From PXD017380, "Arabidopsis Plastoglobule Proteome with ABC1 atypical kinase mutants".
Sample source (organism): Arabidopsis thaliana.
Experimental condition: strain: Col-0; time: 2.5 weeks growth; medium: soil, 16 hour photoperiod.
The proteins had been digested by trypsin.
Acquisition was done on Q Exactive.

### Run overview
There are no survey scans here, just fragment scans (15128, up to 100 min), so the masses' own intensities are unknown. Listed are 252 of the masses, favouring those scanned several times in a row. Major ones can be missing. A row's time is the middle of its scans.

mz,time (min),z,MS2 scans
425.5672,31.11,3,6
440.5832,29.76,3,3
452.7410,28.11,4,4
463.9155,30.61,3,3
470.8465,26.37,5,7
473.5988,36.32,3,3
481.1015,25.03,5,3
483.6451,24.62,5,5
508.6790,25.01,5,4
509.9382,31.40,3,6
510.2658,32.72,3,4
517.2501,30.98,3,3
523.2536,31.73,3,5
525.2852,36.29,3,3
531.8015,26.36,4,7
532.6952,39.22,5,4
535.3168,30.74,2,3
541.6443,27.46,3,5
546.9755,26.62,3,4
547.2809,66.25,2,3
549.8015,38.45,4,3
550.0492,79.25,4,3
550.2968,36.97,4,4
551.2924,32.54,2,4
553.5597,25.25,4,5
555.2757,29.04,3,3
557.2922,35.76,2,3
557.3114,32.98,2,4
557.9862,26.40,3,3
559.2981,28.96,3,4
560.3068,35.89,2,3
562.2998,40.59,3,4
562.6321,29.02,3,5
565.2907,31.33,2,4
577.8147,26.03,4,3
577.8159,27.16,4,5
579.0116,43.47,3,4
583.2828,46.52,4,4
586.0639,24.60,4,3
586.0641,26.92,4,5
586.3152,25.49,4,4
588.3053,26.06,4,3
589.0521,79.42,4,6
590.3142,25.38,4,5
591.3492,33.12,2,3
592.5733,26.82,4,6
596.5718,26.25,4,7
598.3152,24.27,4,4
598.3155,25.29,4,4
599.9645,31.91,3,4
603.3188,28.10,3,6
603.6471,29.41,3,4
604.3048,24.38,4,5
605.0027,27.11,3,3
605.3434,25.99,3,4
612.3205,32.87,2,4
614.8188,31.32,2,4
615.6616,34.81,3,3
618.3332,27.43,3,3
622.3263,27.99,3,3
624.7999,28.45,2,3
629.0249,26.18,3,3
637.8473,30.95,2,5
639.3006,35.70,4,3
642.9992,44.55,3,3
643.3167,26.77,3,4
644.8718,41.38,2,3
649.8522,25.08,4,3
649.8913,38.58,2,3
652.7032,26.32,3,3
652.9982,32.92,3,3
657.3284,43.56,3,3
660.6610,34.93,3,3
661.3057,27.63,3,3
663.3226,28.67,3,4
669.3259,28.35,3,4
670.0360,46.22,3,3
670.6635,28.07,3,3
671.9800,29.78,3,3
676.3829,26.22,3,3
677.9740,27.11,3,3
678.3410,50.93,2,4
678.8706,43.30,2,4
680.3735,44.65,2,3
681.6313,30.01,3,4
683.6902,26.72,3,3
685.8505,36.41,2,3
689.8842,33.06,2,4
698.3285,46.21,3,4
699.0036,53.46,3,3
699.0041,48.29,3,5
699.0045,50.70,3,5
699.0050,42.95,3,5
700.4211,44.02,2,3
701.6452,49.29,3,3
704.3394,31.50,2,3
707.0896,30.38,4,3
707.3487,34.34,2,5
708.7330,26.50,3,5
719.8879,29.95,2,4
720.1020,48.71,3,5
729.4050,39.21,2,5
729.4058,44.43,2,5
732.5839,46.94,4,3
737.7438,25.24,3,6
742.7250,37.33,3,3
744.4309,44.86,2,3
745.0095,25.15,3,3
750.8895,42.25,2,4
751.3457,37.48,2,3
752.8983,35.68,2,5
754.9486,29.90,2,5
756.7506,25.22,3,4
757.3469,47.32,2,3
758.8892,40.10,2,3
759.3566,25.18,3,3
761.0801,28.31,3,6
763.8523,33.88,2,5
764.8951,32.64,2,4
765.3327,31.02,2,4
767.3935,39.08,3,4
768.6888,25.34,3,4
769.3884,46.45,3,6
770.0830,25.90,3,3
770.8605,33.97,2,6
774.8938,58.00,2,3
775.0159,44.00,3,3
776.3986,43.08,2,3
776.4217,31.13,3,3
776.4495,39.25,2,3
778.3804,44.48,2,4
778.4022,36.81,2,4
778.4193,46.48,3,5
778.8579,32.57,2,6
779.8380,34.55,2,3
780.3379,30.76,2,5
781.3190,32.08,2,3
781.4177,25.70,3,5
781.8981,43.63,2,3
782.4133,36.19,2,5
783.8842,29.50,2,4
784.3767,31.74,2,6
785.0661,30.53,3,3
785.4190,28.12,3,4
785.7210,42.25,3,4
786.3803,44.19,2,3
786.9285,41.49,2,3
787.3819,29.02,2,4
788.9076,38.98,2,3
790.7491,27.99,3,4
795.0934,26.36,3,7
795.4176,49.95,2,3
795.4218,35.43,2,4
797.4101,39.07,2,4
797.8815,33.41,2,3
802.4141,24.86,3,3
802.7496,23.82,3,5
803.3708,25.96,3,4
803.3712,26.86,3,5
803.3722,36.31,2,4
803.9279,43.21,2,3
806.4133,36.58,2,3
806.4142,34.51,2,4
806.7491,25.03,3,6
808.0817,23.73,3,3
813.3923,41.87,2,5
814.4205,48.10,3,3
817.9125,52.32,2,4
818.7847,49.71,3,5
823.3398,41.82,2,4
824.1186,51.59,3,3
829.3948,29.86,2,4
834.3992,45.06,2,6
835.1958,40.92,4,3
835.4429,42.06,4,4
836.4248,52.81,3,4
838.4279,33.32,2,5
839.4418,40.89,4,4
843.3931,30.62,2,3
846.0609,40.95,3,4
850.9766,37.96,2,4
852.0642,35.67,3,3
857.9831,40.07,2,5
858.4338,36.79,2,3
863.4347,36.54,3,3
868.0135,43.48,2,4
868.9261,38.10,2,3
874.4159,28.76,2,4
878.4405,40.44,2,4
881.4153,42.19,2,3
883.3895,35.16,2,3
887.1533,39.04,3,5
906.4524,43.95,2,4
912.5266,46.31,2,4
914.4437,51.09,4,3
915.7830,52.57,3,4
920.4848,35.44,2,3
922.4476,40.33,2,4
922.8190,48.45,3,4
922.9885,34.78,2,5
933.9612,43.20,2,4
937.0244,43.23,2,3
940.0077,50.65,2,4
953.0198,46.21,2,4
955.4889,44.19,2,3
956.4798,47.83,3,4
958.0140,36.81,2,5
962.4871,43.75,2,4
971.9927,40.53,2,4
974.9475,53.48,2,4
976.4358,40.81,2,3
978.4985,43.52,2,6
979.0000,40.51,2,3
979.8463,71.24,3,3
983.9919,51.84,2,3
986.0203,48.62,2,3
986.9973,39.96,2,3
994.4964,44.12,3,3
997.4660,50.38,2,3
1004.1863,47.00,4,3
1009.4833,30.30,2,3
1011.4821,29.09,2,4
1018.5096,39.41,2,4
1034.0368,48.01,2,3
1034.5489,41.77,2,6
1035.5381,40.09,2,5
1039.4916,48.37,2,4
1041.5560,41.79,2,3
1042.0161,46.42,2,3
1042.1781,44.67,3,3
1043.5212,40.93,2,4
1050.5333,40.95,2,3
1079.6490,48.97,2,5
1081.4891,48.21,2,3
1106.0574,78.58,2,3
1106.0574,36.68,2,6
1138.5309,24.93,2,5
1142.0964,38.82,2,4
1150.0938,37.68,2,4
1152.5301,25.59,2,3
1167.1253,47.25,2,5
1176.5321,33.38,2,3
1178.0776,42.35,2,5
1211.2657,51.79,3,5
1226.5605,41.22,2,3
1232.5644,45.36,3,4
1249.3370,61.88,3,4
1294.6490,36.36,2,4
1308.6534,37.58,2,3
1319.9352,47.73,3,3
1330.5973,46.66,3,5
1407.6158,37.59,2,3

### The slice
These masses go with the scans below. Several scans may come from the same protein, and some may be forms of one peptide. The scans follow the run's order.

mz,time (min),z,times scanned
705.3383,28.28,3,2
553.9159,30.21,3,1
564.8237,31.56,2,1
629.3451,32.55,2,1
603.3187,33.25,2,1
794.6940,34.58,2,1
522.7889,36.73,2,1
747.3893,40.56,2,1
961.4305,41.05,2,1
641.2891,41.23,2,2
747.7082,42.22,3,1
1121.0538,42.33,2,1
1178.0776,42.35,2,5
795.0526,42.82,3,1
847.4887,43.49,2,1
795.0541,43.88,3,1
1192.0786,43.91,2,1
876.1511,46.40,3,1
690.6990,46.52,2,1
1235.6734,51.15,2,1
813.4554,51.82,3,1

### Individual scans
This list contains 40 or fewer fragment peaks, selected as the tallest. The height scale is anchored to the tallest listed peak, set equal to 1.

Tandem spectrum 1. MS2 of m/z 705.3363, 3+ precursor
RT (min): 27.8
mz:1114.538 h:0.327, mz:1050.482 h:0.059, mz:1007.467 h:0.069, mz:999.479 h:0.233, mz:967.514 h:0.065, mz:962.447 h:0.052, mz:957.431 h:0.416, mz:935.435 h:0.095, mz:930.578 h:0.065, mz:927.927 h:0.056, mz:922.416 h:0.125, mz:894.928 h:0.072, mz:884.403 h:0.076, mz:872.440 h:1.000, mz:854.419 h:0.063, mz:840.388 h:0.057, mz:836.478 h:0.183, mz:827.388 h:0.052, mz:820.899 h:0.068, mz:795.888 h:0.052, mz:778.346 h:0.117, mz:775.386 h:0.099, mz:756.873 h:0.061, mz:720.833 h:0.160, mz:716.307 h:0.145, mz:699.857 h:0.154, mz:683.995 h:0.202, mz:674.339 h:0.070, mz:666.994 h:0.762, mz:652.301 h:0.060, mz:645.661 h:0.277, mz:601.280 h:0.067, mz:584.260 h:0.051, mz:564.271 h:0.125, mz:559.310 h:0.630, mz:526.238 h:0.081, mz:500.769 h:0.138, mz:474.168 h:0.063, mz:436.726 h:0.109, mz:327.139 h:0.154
Putative peptide: DPNM[+15.9949]KNPWDKPTDPDSIK (99%)
Assignments: 436.726 -> y8++; 474.168 -> b4+; 500.769 -> y9++; 559.310 -> y5+; 601.280 -> int. PNM[+15.9949]KN; 666.994 -> y17+++; 674.339 -> y6+; 699.857 -> y12++; 716.307 -> b6+; 720.833 -> b12++; 756.873 -> y13++; 775.386 -> y7+; 778.346 -> b13++; 872.440 -> y8+; 935.435 -> b8-CH4SO+

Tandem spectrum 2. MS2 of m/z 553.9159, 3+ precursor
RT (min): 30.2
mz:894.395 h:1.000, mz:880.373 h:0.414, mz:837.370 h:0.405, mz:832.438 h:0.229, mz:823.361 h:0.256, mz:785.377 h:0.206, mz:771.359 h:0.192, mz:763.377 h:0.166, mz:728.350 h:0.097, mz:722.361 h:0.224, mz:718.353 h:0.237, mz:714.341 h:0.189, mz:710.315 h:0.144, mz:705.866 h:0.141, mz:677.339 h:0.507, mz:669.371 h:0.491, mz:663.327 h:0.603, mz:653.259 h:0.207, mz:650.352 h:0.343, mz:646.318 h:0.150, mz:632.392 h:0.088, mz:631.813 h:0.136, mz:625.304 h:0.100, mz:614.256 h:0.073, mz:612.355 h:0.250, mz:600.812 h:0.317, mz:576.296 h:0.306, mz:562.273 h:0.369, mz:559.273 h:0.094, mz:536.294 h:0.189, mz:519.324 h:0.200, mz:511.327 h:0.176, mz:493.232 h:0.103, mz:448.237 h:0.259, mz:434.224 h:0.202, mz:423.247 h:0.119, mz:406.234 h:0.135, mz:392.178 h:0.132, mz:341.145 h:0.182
Putative peptide: IYDTC[+57.0215]IGC[+57.0215]TQC[+57.0215]VR[+14.0157] (85%)
Assignments: 392.178 -> b3+; 448.237 -> y3+; 493.232 -> b4+; 559.273 -> y4-NH3+; 576.296 -> y4+; 653.259 -> b5+; 677.339 -> y5+; 823.361 -> b7+; 837.370 -> y6+; 894.395 -> y7+

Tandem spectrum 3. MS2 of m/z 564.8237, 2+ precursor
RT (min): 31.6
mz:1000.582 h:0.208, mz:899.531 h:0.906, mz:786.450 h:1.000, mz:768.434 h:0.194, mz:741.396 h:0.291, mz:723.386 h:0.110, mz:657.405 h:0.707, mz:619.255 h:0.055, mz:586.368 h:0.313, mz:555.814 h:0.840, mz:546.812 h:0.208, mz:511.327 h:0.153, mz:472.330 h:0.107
Putative peptide: QTIEANLALR (99%)
Assignments: 472.330 -> y4+; 555.814 -> precursor-H2O++; 586.368 -> y5+; 657.405 -> y6+; 768.434 -> y7-H2O+; 786.450 -> y7+; 899.531 -> y8+; 1000.582 -> y9+

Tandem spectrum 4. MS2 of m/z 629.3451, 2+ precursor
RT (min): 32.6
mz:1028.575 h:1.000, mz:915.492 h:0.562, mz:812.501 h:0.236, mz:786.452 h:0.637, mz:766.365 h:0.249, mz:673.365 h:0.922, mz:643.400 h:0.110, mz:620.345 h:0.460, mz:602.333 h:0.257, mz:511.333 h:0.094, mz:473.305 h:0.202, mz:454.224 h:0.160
Putative peptide: QTLEIAEANLR (99%)
Assignments: 602.333 -> y5+; 620.345 -> precursor-H2O++; 673.365 -> y6+; 786.452 -> y7+; 915.492 -> y8+; 1028.575 -> y9+

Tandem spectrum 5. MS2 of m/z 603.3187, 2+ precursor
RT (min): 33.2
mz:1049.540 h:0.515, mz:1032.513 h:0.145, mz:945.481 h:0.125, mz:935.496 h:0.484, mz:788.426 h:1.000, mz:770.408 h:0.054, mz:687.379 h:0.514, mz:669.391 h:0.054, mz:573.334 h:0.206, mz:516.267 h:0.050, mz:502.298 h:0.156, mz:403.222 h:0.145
Putative peptide: GVNFTNAVIDR (99%)
Assignments: 502.298 -> y4+; 516.267 -> y9-H2O++; 573.334 -> y5+; 687.379 -> y6+; 770.408 -> y7-H2O+; 788.426 -> y7+; 935.496 -> y8+; 1032.513 -> y9-NH3+; 1049.540 -> y9+

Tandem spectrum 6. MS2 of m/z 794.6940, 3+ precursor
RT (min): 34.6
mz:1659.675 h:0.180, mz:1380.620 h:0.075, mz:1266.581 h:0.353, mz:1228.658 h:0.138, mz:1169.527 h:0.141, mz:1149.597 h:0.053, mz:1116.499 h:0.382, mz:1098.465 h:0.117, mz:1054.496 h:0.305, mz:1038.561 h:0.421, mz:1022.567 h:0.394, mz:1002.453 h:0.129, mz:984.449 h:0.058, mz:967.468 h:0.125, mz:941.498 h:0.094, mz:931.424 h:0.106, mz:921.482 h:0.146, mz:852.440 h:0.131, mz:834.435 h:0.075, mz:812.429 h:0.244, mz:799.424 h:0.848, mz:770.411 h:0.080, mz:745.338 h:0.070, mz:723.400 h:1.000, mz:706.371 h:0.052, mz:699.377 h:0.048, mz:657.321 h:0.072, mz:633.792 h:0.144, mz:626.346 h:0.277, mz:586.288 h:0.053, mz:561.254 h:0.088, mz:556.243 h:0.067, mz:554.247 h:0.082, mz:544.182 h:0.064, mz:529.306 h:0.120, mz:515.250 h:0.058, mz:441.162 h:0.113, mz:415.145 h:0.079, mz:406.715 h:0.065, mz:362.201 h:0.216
Putative peptide: SKESEPSWANPDSDEPPPWAR (99%)
Assignments: 362.201 -> y6++; 415.145 -> int. PDSD; 561.254 -> b5+; 626.346 -> y5+; 633.792 -> y11++; 706.371 -> y6-NH3+; 723.400 -> y6+; 745.338 -> b7+; 834.435 -> y7-H2O+; 852.440 -> y7+; 931.424 -> b8+; 967.468 -> y8+; 984.449 -> b9-H2O+; 1002.453 -> b9+; 1054.496 -> y9+; 1116.499 -> b10+; 1169.527 -> y10+; 1266.581 -> y11+; 1380.620 -> y12+; 1659.675 -> b15+

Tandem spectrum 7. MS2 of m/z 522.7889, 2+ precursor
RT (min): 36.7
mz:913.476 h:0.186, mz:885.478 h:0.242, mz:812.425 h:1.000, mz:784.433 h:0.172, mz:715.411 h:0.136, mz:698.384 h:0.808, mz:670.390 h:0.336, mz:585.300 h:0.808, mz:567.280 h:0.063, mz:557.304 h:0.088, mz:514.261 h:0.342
Putative peptide: [+27.9949]-TRVEALNTI (70%); T[+27.9949]RVEALNTI (15%)
Assignments for the leading candidate: 514.261 -> b4+; 557.304 -> a5+; 585.300 -> b5+; 670.390 -> a6+; 698.384 -> b6+; 784.433 -> a7+; 812.425 -> b7+; 885.478 -> a8+; 913.476 -> b8+

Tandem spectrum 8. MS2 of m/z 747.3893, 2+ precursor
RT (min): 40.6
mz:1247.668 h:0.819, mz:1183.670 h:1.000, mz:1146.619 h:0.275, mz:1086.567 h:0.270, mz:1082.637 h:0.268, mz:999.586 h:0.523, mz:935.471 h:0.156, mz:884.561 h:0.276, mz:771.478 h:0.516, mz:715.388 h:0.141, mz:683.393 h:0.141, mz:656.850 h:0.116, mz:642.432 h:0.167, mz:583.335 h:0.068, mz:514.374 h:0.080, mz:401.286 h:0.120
Putative peptide: VM[+15.9949]TM[+15.9949]DIEQLLLR (99%)
Assignments: 401.286 -> y3+; 514.374 -> y4+; 642.432 -> y5+; 715.388 -> precursor-CH4SO++; 771.478 -> y6+; 884.561 -> y7+; 999.586 -> y8+; 1146.619 -> y9+; 1183.670 -> y10-CH4SO+; 1247.668 -> y10+

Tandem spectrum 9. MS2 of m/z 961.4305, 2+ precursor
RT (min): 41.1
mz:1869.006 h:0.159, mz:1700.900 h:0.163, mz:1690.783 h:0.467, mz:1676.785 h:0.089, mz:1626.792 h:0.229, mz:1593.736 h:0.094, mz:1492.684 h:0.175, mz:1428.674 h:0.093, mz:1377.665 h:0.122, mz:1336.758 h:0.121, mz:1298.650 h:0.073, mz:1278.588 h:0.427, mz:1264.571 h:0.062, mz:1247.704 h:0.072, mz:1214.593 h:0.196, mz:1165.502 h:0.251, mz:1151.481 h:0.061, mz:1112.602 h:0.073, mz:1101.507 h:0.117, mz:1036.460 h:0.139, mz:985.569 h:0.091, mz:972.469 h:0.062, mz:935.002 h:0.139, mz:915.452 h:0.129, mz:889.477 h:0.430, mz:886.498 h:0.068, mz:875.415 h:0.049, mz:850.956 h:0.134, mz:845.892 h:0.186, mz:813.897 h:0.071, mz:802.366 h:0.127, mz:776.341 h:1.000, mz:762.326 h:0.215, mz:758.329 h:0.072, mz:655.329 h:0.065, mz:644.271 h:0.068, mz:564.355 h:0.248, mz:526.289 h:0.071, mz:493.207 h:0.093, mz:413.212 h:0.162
Putative peptide: unknown

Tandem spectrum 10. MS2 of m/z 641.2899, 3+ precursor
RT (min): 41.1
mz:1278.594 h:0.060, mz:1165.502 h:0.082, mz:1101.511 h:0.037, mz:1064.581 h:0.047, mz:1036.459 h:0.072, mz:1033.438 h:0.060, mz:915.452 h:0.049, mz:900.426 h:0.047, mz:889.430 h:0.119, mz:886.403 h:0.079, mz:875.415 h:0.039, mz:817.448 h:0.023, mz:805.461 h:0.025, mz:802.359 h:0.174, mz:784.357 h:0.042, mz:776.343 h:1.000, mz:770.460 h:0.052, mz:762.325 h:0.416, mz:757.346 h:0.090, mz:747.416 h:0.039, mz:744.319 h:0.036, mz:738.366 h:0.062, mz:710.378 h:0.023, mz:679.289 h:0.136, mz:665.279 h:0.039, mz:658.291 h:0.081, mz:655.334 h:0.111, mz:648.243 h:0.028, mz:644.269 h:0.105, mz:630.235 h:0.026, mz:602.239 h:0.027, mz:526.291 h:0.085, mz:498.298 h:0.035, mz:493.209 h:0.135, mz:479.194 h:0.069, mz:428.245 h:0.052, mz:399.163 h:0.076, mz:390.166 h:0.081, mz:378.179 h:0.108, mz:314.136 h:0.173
Putative peptide: AC[+57.0215]PTDVLEM[+15.9949]IPWDGC[+71.0371]K (75%)
Assignments: 314.136 -> int. PTD; 378.179 -> y3+; 493.209 -> y4+; 526.291 -> int. PTDVL; 630.235 -> int. PWDGC[+71.0371]; 644.269 -> b6+; 655.334 -> int. PTDVLE; 679.289 -> y5+; 757.346 -> b7+; 776.343 -> y6+; 886.403 -> b8+; 889.430 -> y7+; 1033.438 -> b9+; 1036.459 -> y8+; 1101.511 -> y9-CH4SO+; 1165.502 -> y9+; 1278.594 -> y10+

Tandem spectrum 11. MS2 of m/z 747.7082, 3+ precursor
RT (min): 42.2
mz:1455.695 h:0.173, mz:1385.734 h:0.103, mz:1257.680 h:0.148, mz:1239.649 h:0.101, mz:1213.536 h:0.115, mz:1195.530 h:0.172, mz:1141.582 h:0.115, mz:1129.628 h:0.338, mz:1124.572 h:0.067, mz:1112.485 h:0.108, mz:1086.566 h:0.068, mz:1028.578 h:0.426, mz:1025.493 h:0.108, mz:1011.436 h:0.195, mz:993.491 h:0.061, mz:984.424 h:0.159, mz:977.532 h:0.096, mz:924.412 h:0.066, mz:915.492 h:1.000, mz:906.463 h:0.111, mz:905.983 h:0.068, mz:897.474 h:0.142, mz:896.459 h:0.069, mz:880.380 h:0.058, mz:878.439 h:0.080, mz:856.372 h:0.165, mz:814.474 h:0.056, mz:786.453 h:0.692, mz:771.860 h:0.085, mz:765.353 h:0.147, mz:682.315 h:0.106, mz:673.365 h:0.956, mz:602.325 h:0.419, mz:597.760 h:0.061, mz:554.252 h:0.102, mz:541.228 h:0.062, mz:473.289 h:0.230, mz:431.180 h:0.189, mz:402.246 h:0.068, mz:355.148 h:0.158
Against scan 4, this peptide measures about 983.43 Da heavier. Recurring here: scan 4's y5+, y6+, y7+, y8+ and y9+.
Putative peptide: SDIDPQEAQQTLEIAEANLR (99%)
Assignments: 402.246 -> y3+; 431.180 -> b4+; 473.289 -> y4+; 602.325 -> y5+; 673.365 -> y6+; 682.315 -> int. PQEAQQ; 786.453 -> y7+; 856.372 -> b8+; 897.474 -> y8-H2O+; 905.983 -> y16++; 915.492 -> y8+; 984.424 -> b9+; 1028.578 -> y9+; 1112.485 -> b10+; 1129.628 -> y10+; 1195.530 -> b11-H2O+; 1213.536 -> b11+; 1239.649 -> y11-H2O+; 1257.680 -> y11+; 1385.734 -> y12+

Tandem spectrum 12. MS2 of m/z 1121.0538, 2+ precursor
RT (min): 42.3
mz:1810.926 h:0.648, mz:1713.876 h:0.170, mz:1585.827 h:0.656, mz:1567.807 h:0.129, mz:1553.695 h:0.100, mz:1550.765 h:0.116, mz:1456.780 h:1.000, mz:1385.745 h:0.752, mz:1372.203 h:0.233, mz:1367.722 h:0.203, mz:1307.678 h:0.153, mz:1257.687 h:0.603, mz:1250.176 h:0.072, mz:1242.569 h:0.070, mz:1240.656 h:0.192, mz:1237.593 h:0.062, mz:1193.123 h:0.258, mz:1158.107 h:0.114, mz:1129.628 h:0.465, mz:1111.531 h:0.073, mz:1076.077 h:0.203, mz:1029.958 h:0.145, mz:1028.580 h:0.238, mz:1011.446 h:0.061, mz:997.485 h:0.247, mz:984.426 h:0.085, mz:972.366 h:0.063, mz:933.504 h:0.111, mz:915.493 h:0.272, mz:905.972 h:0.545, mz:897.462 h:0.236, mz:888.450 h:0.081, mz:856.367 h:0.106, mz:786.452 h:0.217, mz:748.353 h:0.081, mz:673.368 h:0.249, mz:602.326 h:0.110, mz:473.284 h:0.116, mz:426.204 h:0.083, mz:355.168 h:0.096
Same neutral mass as scan 11, in a different charge state and at about the same time. Shared peaks include scan 11's y6+, y7+, y8+, y9+, y10+, y11+, y12+ and y16++.
Putative peptide: SDIDPQEAQQTLEIAEANLR (99%)
Assignments: 473.284 -> y4+; 602.326 -> y5+; 673.368 -> y6+; 786.452 -> y7+; 856.367 -> b8+; 905.972 -> y16++; 915.493 -> y8+; 984.426 -> b9+; 1028.580 -> y9+; 1129.628 -> y10+; 1240.656 -> y11-NH3+; 1257.687 -> y11+; 1367.722 -> y12-H2O+; 1385.745 -> y12+; 1456.780 -> y13+; 1567.807 -> y14-H2O+; 1585.827 -> y14+; 1713.876 -> y15+; 1810.926 -> y16+

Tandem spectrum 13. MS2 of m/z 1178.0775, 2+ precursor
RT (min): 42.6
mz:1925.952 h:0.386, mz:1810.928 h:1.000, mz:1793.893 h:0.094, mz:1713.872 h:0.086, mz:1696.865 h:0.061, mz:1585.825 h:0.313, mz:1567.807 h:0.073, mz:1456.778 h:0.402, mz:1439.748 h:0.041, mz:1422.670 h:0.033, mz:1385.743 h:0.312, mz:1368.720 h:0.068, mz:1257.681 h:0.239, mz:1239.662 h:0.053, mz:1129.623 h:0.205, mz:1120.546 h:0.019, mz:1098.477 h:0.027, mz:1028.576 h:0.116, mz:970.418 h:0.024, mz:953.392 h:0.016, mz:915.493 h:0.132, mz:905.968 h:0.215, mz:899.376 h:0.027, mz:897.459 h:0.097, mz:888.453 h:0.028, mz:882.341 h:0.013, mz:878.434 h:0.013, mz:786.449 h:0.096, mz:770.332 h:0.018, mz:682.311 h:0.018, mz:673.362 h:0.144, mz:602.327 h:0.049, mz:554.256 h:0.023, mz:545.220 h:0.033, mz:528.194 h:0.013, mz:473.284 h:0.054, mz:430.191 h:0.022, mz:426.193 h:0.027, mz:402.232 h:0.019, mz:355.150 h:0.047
Compared with scan 11, this peptide measures about 114.04 Da heavier. Shared peaks include that scan's y6+, y7+, y8+, y9+, y10+, y11+, y12+ and y16++. Moved by the same mass: that scan's b4+ to 545.220 (b5+ here), b8+ to 970.418 (b9+ here), b9+ to 1098.477 (b10+ here).
Putative peptide: NSDIDPQEAQQTLEIAEANLR (99%)
Assignments: 430.191 -> b4+; 473.284 -> y4+; 528.194 -> b5-NH3+; 545.220 -> b5+; 554.256 -> int. PQEAQ; 602.327 -> y5+; 673.362 -> y6+; 770.332 -> b7+; 786.449 -> y7+; 882.341 -> b8-NH3+; 897.459 -> y16-NH3++; 899.376 -> b8+; 905.968 -> y16++; 915.493 -> y8+; 953.392 -> b9-NH3+; 970.418 -> b9+; 1028.576 -> y9+; 1098.477 -> b10+; 1129.623 -> y10+; 1239.662 -> y11-H2O+; 1257.681 -> y11+; 1368.720 -> y12-NH3+; 1385.743 -> y12+; 1439.748 -> y13-NH3+; 1456.778 -> y13+; 1567.807 -> y14-H2O+; 1585.825 -> y14+; 1696.865 -> y15-NH3+; 1713.872 -> y15+; 1793.893 -> y16-NH3+; 1810.928 -> y16+; 1925.952 -> y17+

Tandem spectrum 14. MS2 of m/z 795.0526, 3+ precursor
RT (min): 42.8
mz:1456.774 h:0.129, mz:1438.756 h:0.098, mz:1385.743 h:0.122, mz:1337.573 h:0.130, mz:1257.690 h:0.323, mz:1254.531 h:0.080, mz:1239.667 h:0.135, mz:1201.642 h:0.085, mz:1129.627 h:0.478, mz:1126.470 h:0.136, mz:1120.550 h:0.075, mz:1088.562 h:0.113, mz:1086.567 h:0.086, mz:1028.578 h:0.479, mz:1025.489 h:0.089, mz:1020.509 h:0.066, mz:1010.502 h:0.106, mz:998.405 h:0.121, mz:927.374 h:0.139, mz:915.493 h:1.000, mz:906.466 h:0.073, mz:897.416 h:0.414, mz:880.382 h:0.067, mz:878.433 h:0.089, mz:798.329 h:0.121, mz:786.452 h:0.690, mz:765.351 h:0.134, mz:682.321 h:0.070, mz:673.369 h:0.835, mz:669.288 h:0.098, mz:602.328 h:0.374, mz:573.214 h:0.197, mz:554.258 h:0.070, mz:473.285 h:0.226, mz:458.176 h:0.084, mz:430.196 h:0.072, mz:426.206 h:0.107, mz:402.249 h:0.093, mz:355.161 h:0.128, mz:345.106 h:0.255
Relative to scan 13, the neutral mass is about 28.00 Da heavier. Recurring here: that scan's y6+, y7+, y8+, y9+, y10+, y11+, y12+ and y13+. Shifted by that mass: that scan's b5+ to 573.214, b7+ to 798.329, b8+ to 927.374, b9+ to 998.405, b10+ to 1126.470.
Putative peptide: NS[+27.9949]DIDPQEAQQTLEIAEANLR (60%); [+27.9949]-NSDIDPQEAQQTLEIAEANLR (20%)
Assignments for the leading candidate: 345.106 -> b3+; 355.161 -> int. PQE; 402.249 -> y3+; 473.285 -> y4+; 554.258 -> int. PQEAQ; 573.214 -> b5+; 602.328 -> y5+; 673.369 -> y6+; 682.321 -> int. PQEAQQ; 786.452 -> y7+; 798.329 -> b7+; 915.493 -> y8+; 927.374 -> b8+; 998.405 -> b9+; 1028.578 -> y9+; 1126.470 -> b10+; 1129.627 -> y10+; 1239.667 -> y11-H2O+; 1254.531 -> b11+; 1257.690 -> y11+; 1337.573 -> b12-H2O+; 1385.743 -> y12+; 1456.774 -> y13+

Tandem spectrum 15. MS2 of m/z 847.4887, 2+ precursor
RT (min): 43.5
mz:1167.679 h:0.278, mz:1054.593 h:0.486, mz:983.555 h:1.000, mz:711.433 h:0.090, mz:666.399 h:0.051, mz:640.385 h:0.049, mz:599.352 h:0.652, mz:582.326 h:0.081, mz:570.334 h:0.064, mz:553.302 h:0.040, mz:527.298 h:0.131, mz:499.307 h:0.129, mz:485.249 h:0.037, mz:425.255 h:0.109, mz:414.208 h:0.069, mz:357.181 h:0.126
Putative peptide: GLIGWLAPSSIPAINGK (90%)
Assignments: 499.307 -> a5+; 527.298 -> b5+; 553.302 -> int. PSSIPA; 582.326 -> y6-NH3+; 599.352 -> y6+; 640.385 -> b6+; 983.555 -> y10+; 1054.593 -> y11+; 1167.679 -> y12+

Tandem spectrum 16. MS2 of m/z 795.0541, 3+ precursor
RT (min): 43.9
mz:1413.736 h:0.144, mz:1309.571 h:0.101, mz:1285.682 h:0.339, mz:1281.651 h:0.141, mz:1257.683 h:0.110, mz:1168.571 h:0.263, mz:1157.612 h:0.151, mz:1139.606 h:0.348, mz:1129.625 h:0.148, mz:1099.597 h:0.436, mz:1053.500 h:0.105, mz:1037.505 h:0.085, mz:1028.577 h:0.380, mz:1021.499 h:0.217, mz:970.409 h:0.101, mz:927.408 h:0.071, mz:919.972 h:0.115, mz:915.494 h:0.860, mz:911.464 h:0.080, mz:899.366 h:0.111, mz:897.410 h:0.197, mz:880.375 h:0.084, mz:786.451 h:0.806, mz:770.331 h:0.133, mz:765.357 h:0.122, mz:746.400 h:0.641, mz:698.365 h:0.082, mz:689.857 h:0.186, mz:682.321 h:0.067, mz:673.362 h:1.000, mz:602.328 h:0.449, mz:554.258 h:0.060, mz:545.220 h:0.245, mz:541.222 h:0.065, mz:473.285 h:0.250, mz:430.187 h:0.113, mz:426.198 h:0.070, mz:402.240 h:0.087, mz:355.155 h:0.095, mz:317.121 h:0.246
Against scan 13, the neutral mass is about 28.00 Da heavier. Recurring here: scan 13's b8+, b9+, y4+, y5+, y6+, y7+, y8+ and y9+. Shifted by that mass, divided by the ion's charge: that scan's y10+ to 1157.612, y11+ to 1285.682, y12+ to 1413.736, y16++ to 919.972.
Putative peptide: NSDIDPQEAQQT[+27.9949]LEIAEANLR (90%)
Assignments: 402.240 -> y3+; 426.198 -> int. PQEA; 430.187 -> b4+; 473.285 -> y4+; 545.220 -> b5+; 554.258 -> int. PQEAQ; 602.328 -> y5+; 673.362 -> y6+; 682.321 -> int. PQEAQQ; 698.365 -> y12-H2O++; 770.331 -> b7+; 786.451 -> y7+; 899.366 -> b8+; 911.464 -> y16-NH3++; 915.494 -> y8+; 919.972 -> y16++; 970.409 -> b9+; 1028.577 -> y9+; 1139.606 -> y10-H2O+; 1157.612 -> y10+; 1285.682 -> y11+; 1413.736 -> y12+

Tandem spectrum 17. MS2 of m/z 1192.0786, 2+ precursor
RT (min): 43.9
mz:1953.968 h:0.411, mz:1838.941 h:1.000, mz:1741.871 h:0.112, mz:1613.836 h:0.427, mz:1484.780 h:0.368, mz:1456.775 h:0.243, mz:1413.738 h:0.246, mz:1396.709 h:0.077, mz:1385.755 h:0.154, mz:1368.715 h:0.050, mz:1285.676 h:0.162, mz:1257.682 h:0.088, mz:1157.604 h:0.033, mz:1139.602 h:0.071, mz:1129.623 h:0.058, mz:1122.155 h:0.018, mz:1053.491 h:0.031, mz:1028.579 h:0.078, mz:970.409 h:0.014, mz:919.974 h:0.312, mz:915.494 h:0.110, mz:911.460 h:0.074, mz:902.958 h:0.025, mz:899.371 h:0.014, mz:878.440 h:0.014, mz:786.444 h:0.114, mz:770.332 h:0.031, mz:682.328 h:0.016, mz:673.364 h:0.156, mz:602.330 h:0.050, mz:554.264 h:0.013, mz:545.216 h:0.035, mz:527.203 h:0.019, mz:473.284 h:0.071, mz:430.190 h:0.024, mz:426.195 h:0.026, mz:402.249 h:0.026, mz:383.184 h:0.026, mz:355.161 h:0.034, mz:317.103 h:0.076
The same neutral mass as scan 16, in a different charge state and at about the same time. Recurring here: that scan's y6+, y7+, y8+, y9+, y10+, y11+, y12+ and y16++.
Putative peptide: NSDIDPQEAQQT[+27.9949]LEIAEANLR (85%)
Assignments: 317.103 -> b3+; 355.161 -> int. PQE; 402.249 -> y3+; 430.190 -> b4+; 473.284 -> y4+; 527.203 -> b5-H2O+; 545.216 -> b5+; 602.330 -> y5+; 673.364 -> y6+; 770.332 -> b7+; 786.444 -> y7+; 899.371 -> b8+; 911.460 -> y16-NH3++; 915.494 -> y8+; 919.974 -> y16++; 970.409 -> b9+; 1028.579 -> y9+; 1139.602 -> y10-H2O+; 1157.604 -> y10+; 1285.676 -> y11+; 1396.709 -> y12-NH3+; 1413.738 -> y12+; 1484.780 -> y13+; 1613.836 -> y14+; 1741.871 -> y15+; 1838.941 -> y16+; 1953.968 -> y17+

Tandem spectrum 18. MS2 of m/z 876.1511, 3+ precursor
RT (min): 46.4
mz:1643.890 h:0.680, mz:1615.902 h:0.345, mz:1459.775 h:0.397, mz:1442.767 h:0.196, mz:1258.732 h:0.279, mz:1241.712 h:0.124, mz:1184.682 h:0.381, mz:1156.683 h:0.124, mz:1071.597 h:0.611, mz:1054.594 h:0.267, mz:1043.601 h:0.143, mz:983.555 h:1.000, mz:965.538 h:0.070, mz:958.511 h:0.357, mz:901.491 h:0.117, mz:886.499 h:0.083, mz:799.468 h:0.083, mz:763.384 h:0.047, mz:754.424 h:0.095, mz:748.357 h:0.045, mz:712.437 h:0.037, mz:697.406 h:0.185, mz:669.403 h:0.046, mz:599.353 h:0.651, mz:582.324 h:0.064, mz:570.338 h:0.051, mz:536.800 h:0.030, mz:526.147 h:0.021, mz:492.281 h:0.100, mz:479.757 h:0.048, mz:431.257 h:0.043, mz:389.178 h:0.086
Relative to scan 15, this peptide measures about 932.47 Da heavier. The peaks in common include that scan's y6+, y10+ and y11+. Shifted by that mass: that scan's b5+ to 1459.775 (b13+ here).
Putative peptide: RDLNVVGFGLIGW[+31.9898]LAPSSIPAINGK (90%)
Assignments: 431.257 -> y4+; 479.757 -> b9++; 492.281 -> y10++; 582.324 -> y6-NH3+; 599.353 -> y6+; 669.403 -> a6+; 697.406 -> b6+; 712.437 -> y7+; 754.424 -> b7+; 799.468 -> y8+; 886.499 -> y9+; 901.491 -> b8+; 958.511 -> b9+; 965.538 -> y19++; 983.555 -> y10+; 1043.601 -> a10+; 1054.594 -> y11+; 1071.597 -> b10+; 1156.683 -> a11+; 1184.682 -> b11+; 1241.712 -> b12+; 1442.767 -> y14+; 1459.775 -> b13+; 1615.902 -> a15+; 1643.890 -> b15+

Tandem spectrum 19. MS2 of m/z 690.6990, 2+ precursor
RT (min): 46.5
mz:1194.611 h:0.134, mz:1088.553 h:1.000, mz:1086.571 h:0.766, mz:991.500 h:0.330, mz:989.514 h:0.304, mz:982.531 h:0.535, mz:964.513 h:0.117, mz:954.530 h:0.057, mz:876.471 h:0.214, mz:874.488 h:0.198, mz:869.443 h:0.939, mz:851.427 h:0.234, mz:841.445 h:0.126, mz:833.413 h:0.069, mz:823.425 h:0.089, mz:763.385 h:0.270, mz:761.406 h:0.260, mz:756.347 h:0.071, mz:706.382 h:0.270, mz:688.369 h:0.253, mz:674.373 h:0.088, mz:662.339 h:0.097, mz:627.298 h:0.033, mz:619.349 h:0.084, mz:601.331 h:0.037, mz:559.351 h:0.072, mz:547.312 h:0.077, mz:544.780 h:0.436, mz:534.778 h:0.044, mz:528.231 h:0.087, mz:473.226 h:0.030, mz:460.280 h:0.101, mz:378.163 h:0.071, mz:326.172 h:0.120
Putative peptide: no reliable match
A peptide near this m/z would explain some peaks: KFETLSYLPDLTDSELAK, charge 3, m/z 690.70; its peaks: 460.280 -> y4+; 547.312 -> y5+; 619.349 -> b5+; 662.339 -> y6+; 763.385 -> y7+; 869.443 -> b7+; 876.471 -> y8+; 982.531 -> b8+; 991.500 -> y9+; 1088.553 -> y10+; 1194.611 -> b10+

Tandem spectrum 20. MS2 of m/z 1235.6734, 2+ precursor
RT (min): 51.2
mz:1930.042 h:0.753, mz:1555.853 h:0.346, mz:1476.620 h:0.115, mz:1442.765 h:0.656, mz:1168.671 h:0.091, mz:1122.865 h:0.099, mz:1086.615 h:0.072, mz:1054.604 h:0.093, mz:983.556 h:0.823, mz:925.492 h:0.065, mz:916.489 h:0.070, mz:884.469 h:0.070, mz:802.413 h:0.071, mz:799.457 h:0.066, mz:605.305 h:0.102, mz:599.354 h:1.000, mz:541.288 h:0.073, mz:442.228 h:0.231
Putative peptide: DLNVVGFGLIGW[+31.9898]LAPSSIPAINGK (40%)
Assignments: 442.228 -> b4+; 599.354 -> y6+; 799.457 -> y8+; 802.413 -> b8+; 983.556 -> y10+; 1054.604 -> y11+; 1442.765 -> y14+; 1555.853 -> y15+; 1930.042 -> y19+

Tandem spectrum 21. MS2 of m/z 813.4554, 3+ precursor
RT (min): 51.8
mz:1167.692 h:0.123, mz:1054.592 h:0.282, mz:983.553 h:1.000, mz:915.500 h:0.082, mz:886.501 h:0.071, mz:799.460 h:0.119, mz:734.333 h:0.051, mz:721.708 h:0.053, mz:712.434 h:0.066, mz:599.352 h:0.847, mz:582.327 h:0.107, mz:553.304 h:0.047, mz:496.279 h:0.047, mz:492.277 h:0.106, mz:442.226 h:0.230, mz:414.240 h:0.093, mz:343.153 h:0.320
Compared with scan 15, the neutral mass is about 744.38 Da heavier. Recurring here: that scan's y6+, y10+, y11+ and y12+.
Putative peptide: DLNVVGFGLIGWLAPSSIPAINGK (90%)
Assignments: 414.240 -> y4-NH3+; 442.226 -> b4+; 492.277 -> y10++; 582.327 -> y6-NH3+; 599.352 -> y6+; 712.434 -> y7+; 799.460 -> y8+; 886.501 -> y9+; 915.500 -> b9+; 983.553 -> y10+; 1054.592 -> y11+; 1167.692 -> y12+

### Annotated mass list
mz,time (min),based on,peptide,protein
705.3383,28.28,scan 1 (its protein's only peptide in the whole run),DPNM[+15.9949]KNPWDKPTDPDSIK,ndhL (rests on one peptide)
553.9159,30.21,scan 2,IYDTC[+57.0215]IGC[+57.0215]TQC[+57.0215]VR[+14.0157],psaC
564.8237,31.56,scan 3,QTIEANLALR,atpE
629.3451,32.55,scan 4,QTLEIAEANLR,atpE
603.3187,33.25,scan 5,GVNFTNAVIDR,TL17
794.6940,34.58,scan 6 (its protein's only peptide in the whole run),SKESEPSWANPDSDEPPPWAR,Transmembrane protein (A0A5S9XJV4) (rests on one peptide)
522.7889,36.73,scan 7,[+27.9949]-TRVEALNTI (site uncertain),atpE
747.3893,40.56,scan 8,VM[+15.9949]TM[+15.9949]DIEQLLLR,PTAC7
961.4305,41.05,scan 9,unknown,-
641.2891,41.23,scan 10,AC[+57.0215]PTDVLEM[+15.9949]IPWDGC[+71.0371]K (uncertain),"psaC, if the peptide is right"
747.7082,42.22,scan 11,SDIDPQEAQQTLEIAEANLR,atpE
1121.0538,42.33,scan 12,SDIDPQEAQQTLEIAEANLR,atpE
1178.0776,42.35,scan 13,NSDIDPQEAQQTLEIAEANLR,atpE
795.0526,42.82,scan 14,NS[+27.9949]DIDPQEAQQTLEIAEANLR (uncertain),"atpE, if the peptide is right"
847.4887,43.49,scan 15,GLIGWLAPSSIPAINGK,PSAO
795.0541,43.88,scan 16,NSDIDPQEAQQT[+27.9949]LEIAEANLR,atpE
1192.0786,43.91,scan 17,NSDIDPQEAQQT[+27.9949]LEIAEANLR,atpE
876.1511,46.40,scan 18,RDLNVVGFGLIGW[+31.9898]LAPSSIPAINGK,PSAO
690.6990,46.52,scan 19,unknown,-
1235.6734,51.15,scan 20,DLNVVGFGLIGW[+31.9898]LAPSSIPAINGK (only a guess),"PSAO, if the peptide is right"
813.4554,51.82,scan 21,DLNVVGFGLIGWLAPSSIPAINGK,PSAO

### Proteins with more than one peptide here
- Scans 3, 4, 7, 11, 12, 13, 16 and 17: 5 peptides of ATP synthase epsilon chain, chloroplastic (atpE, P09468). These scans cover residues 84-104, 111-120 and 124-132 of its 132 residues. Scan 14 may belong here too.
- Scans 15, 18 and 21: 3 peptides of Photosystem I subunit O (PSAO, Q949Q5). These scans cover residues 59-83 of its 140 residues. Scan 20 may belong here too.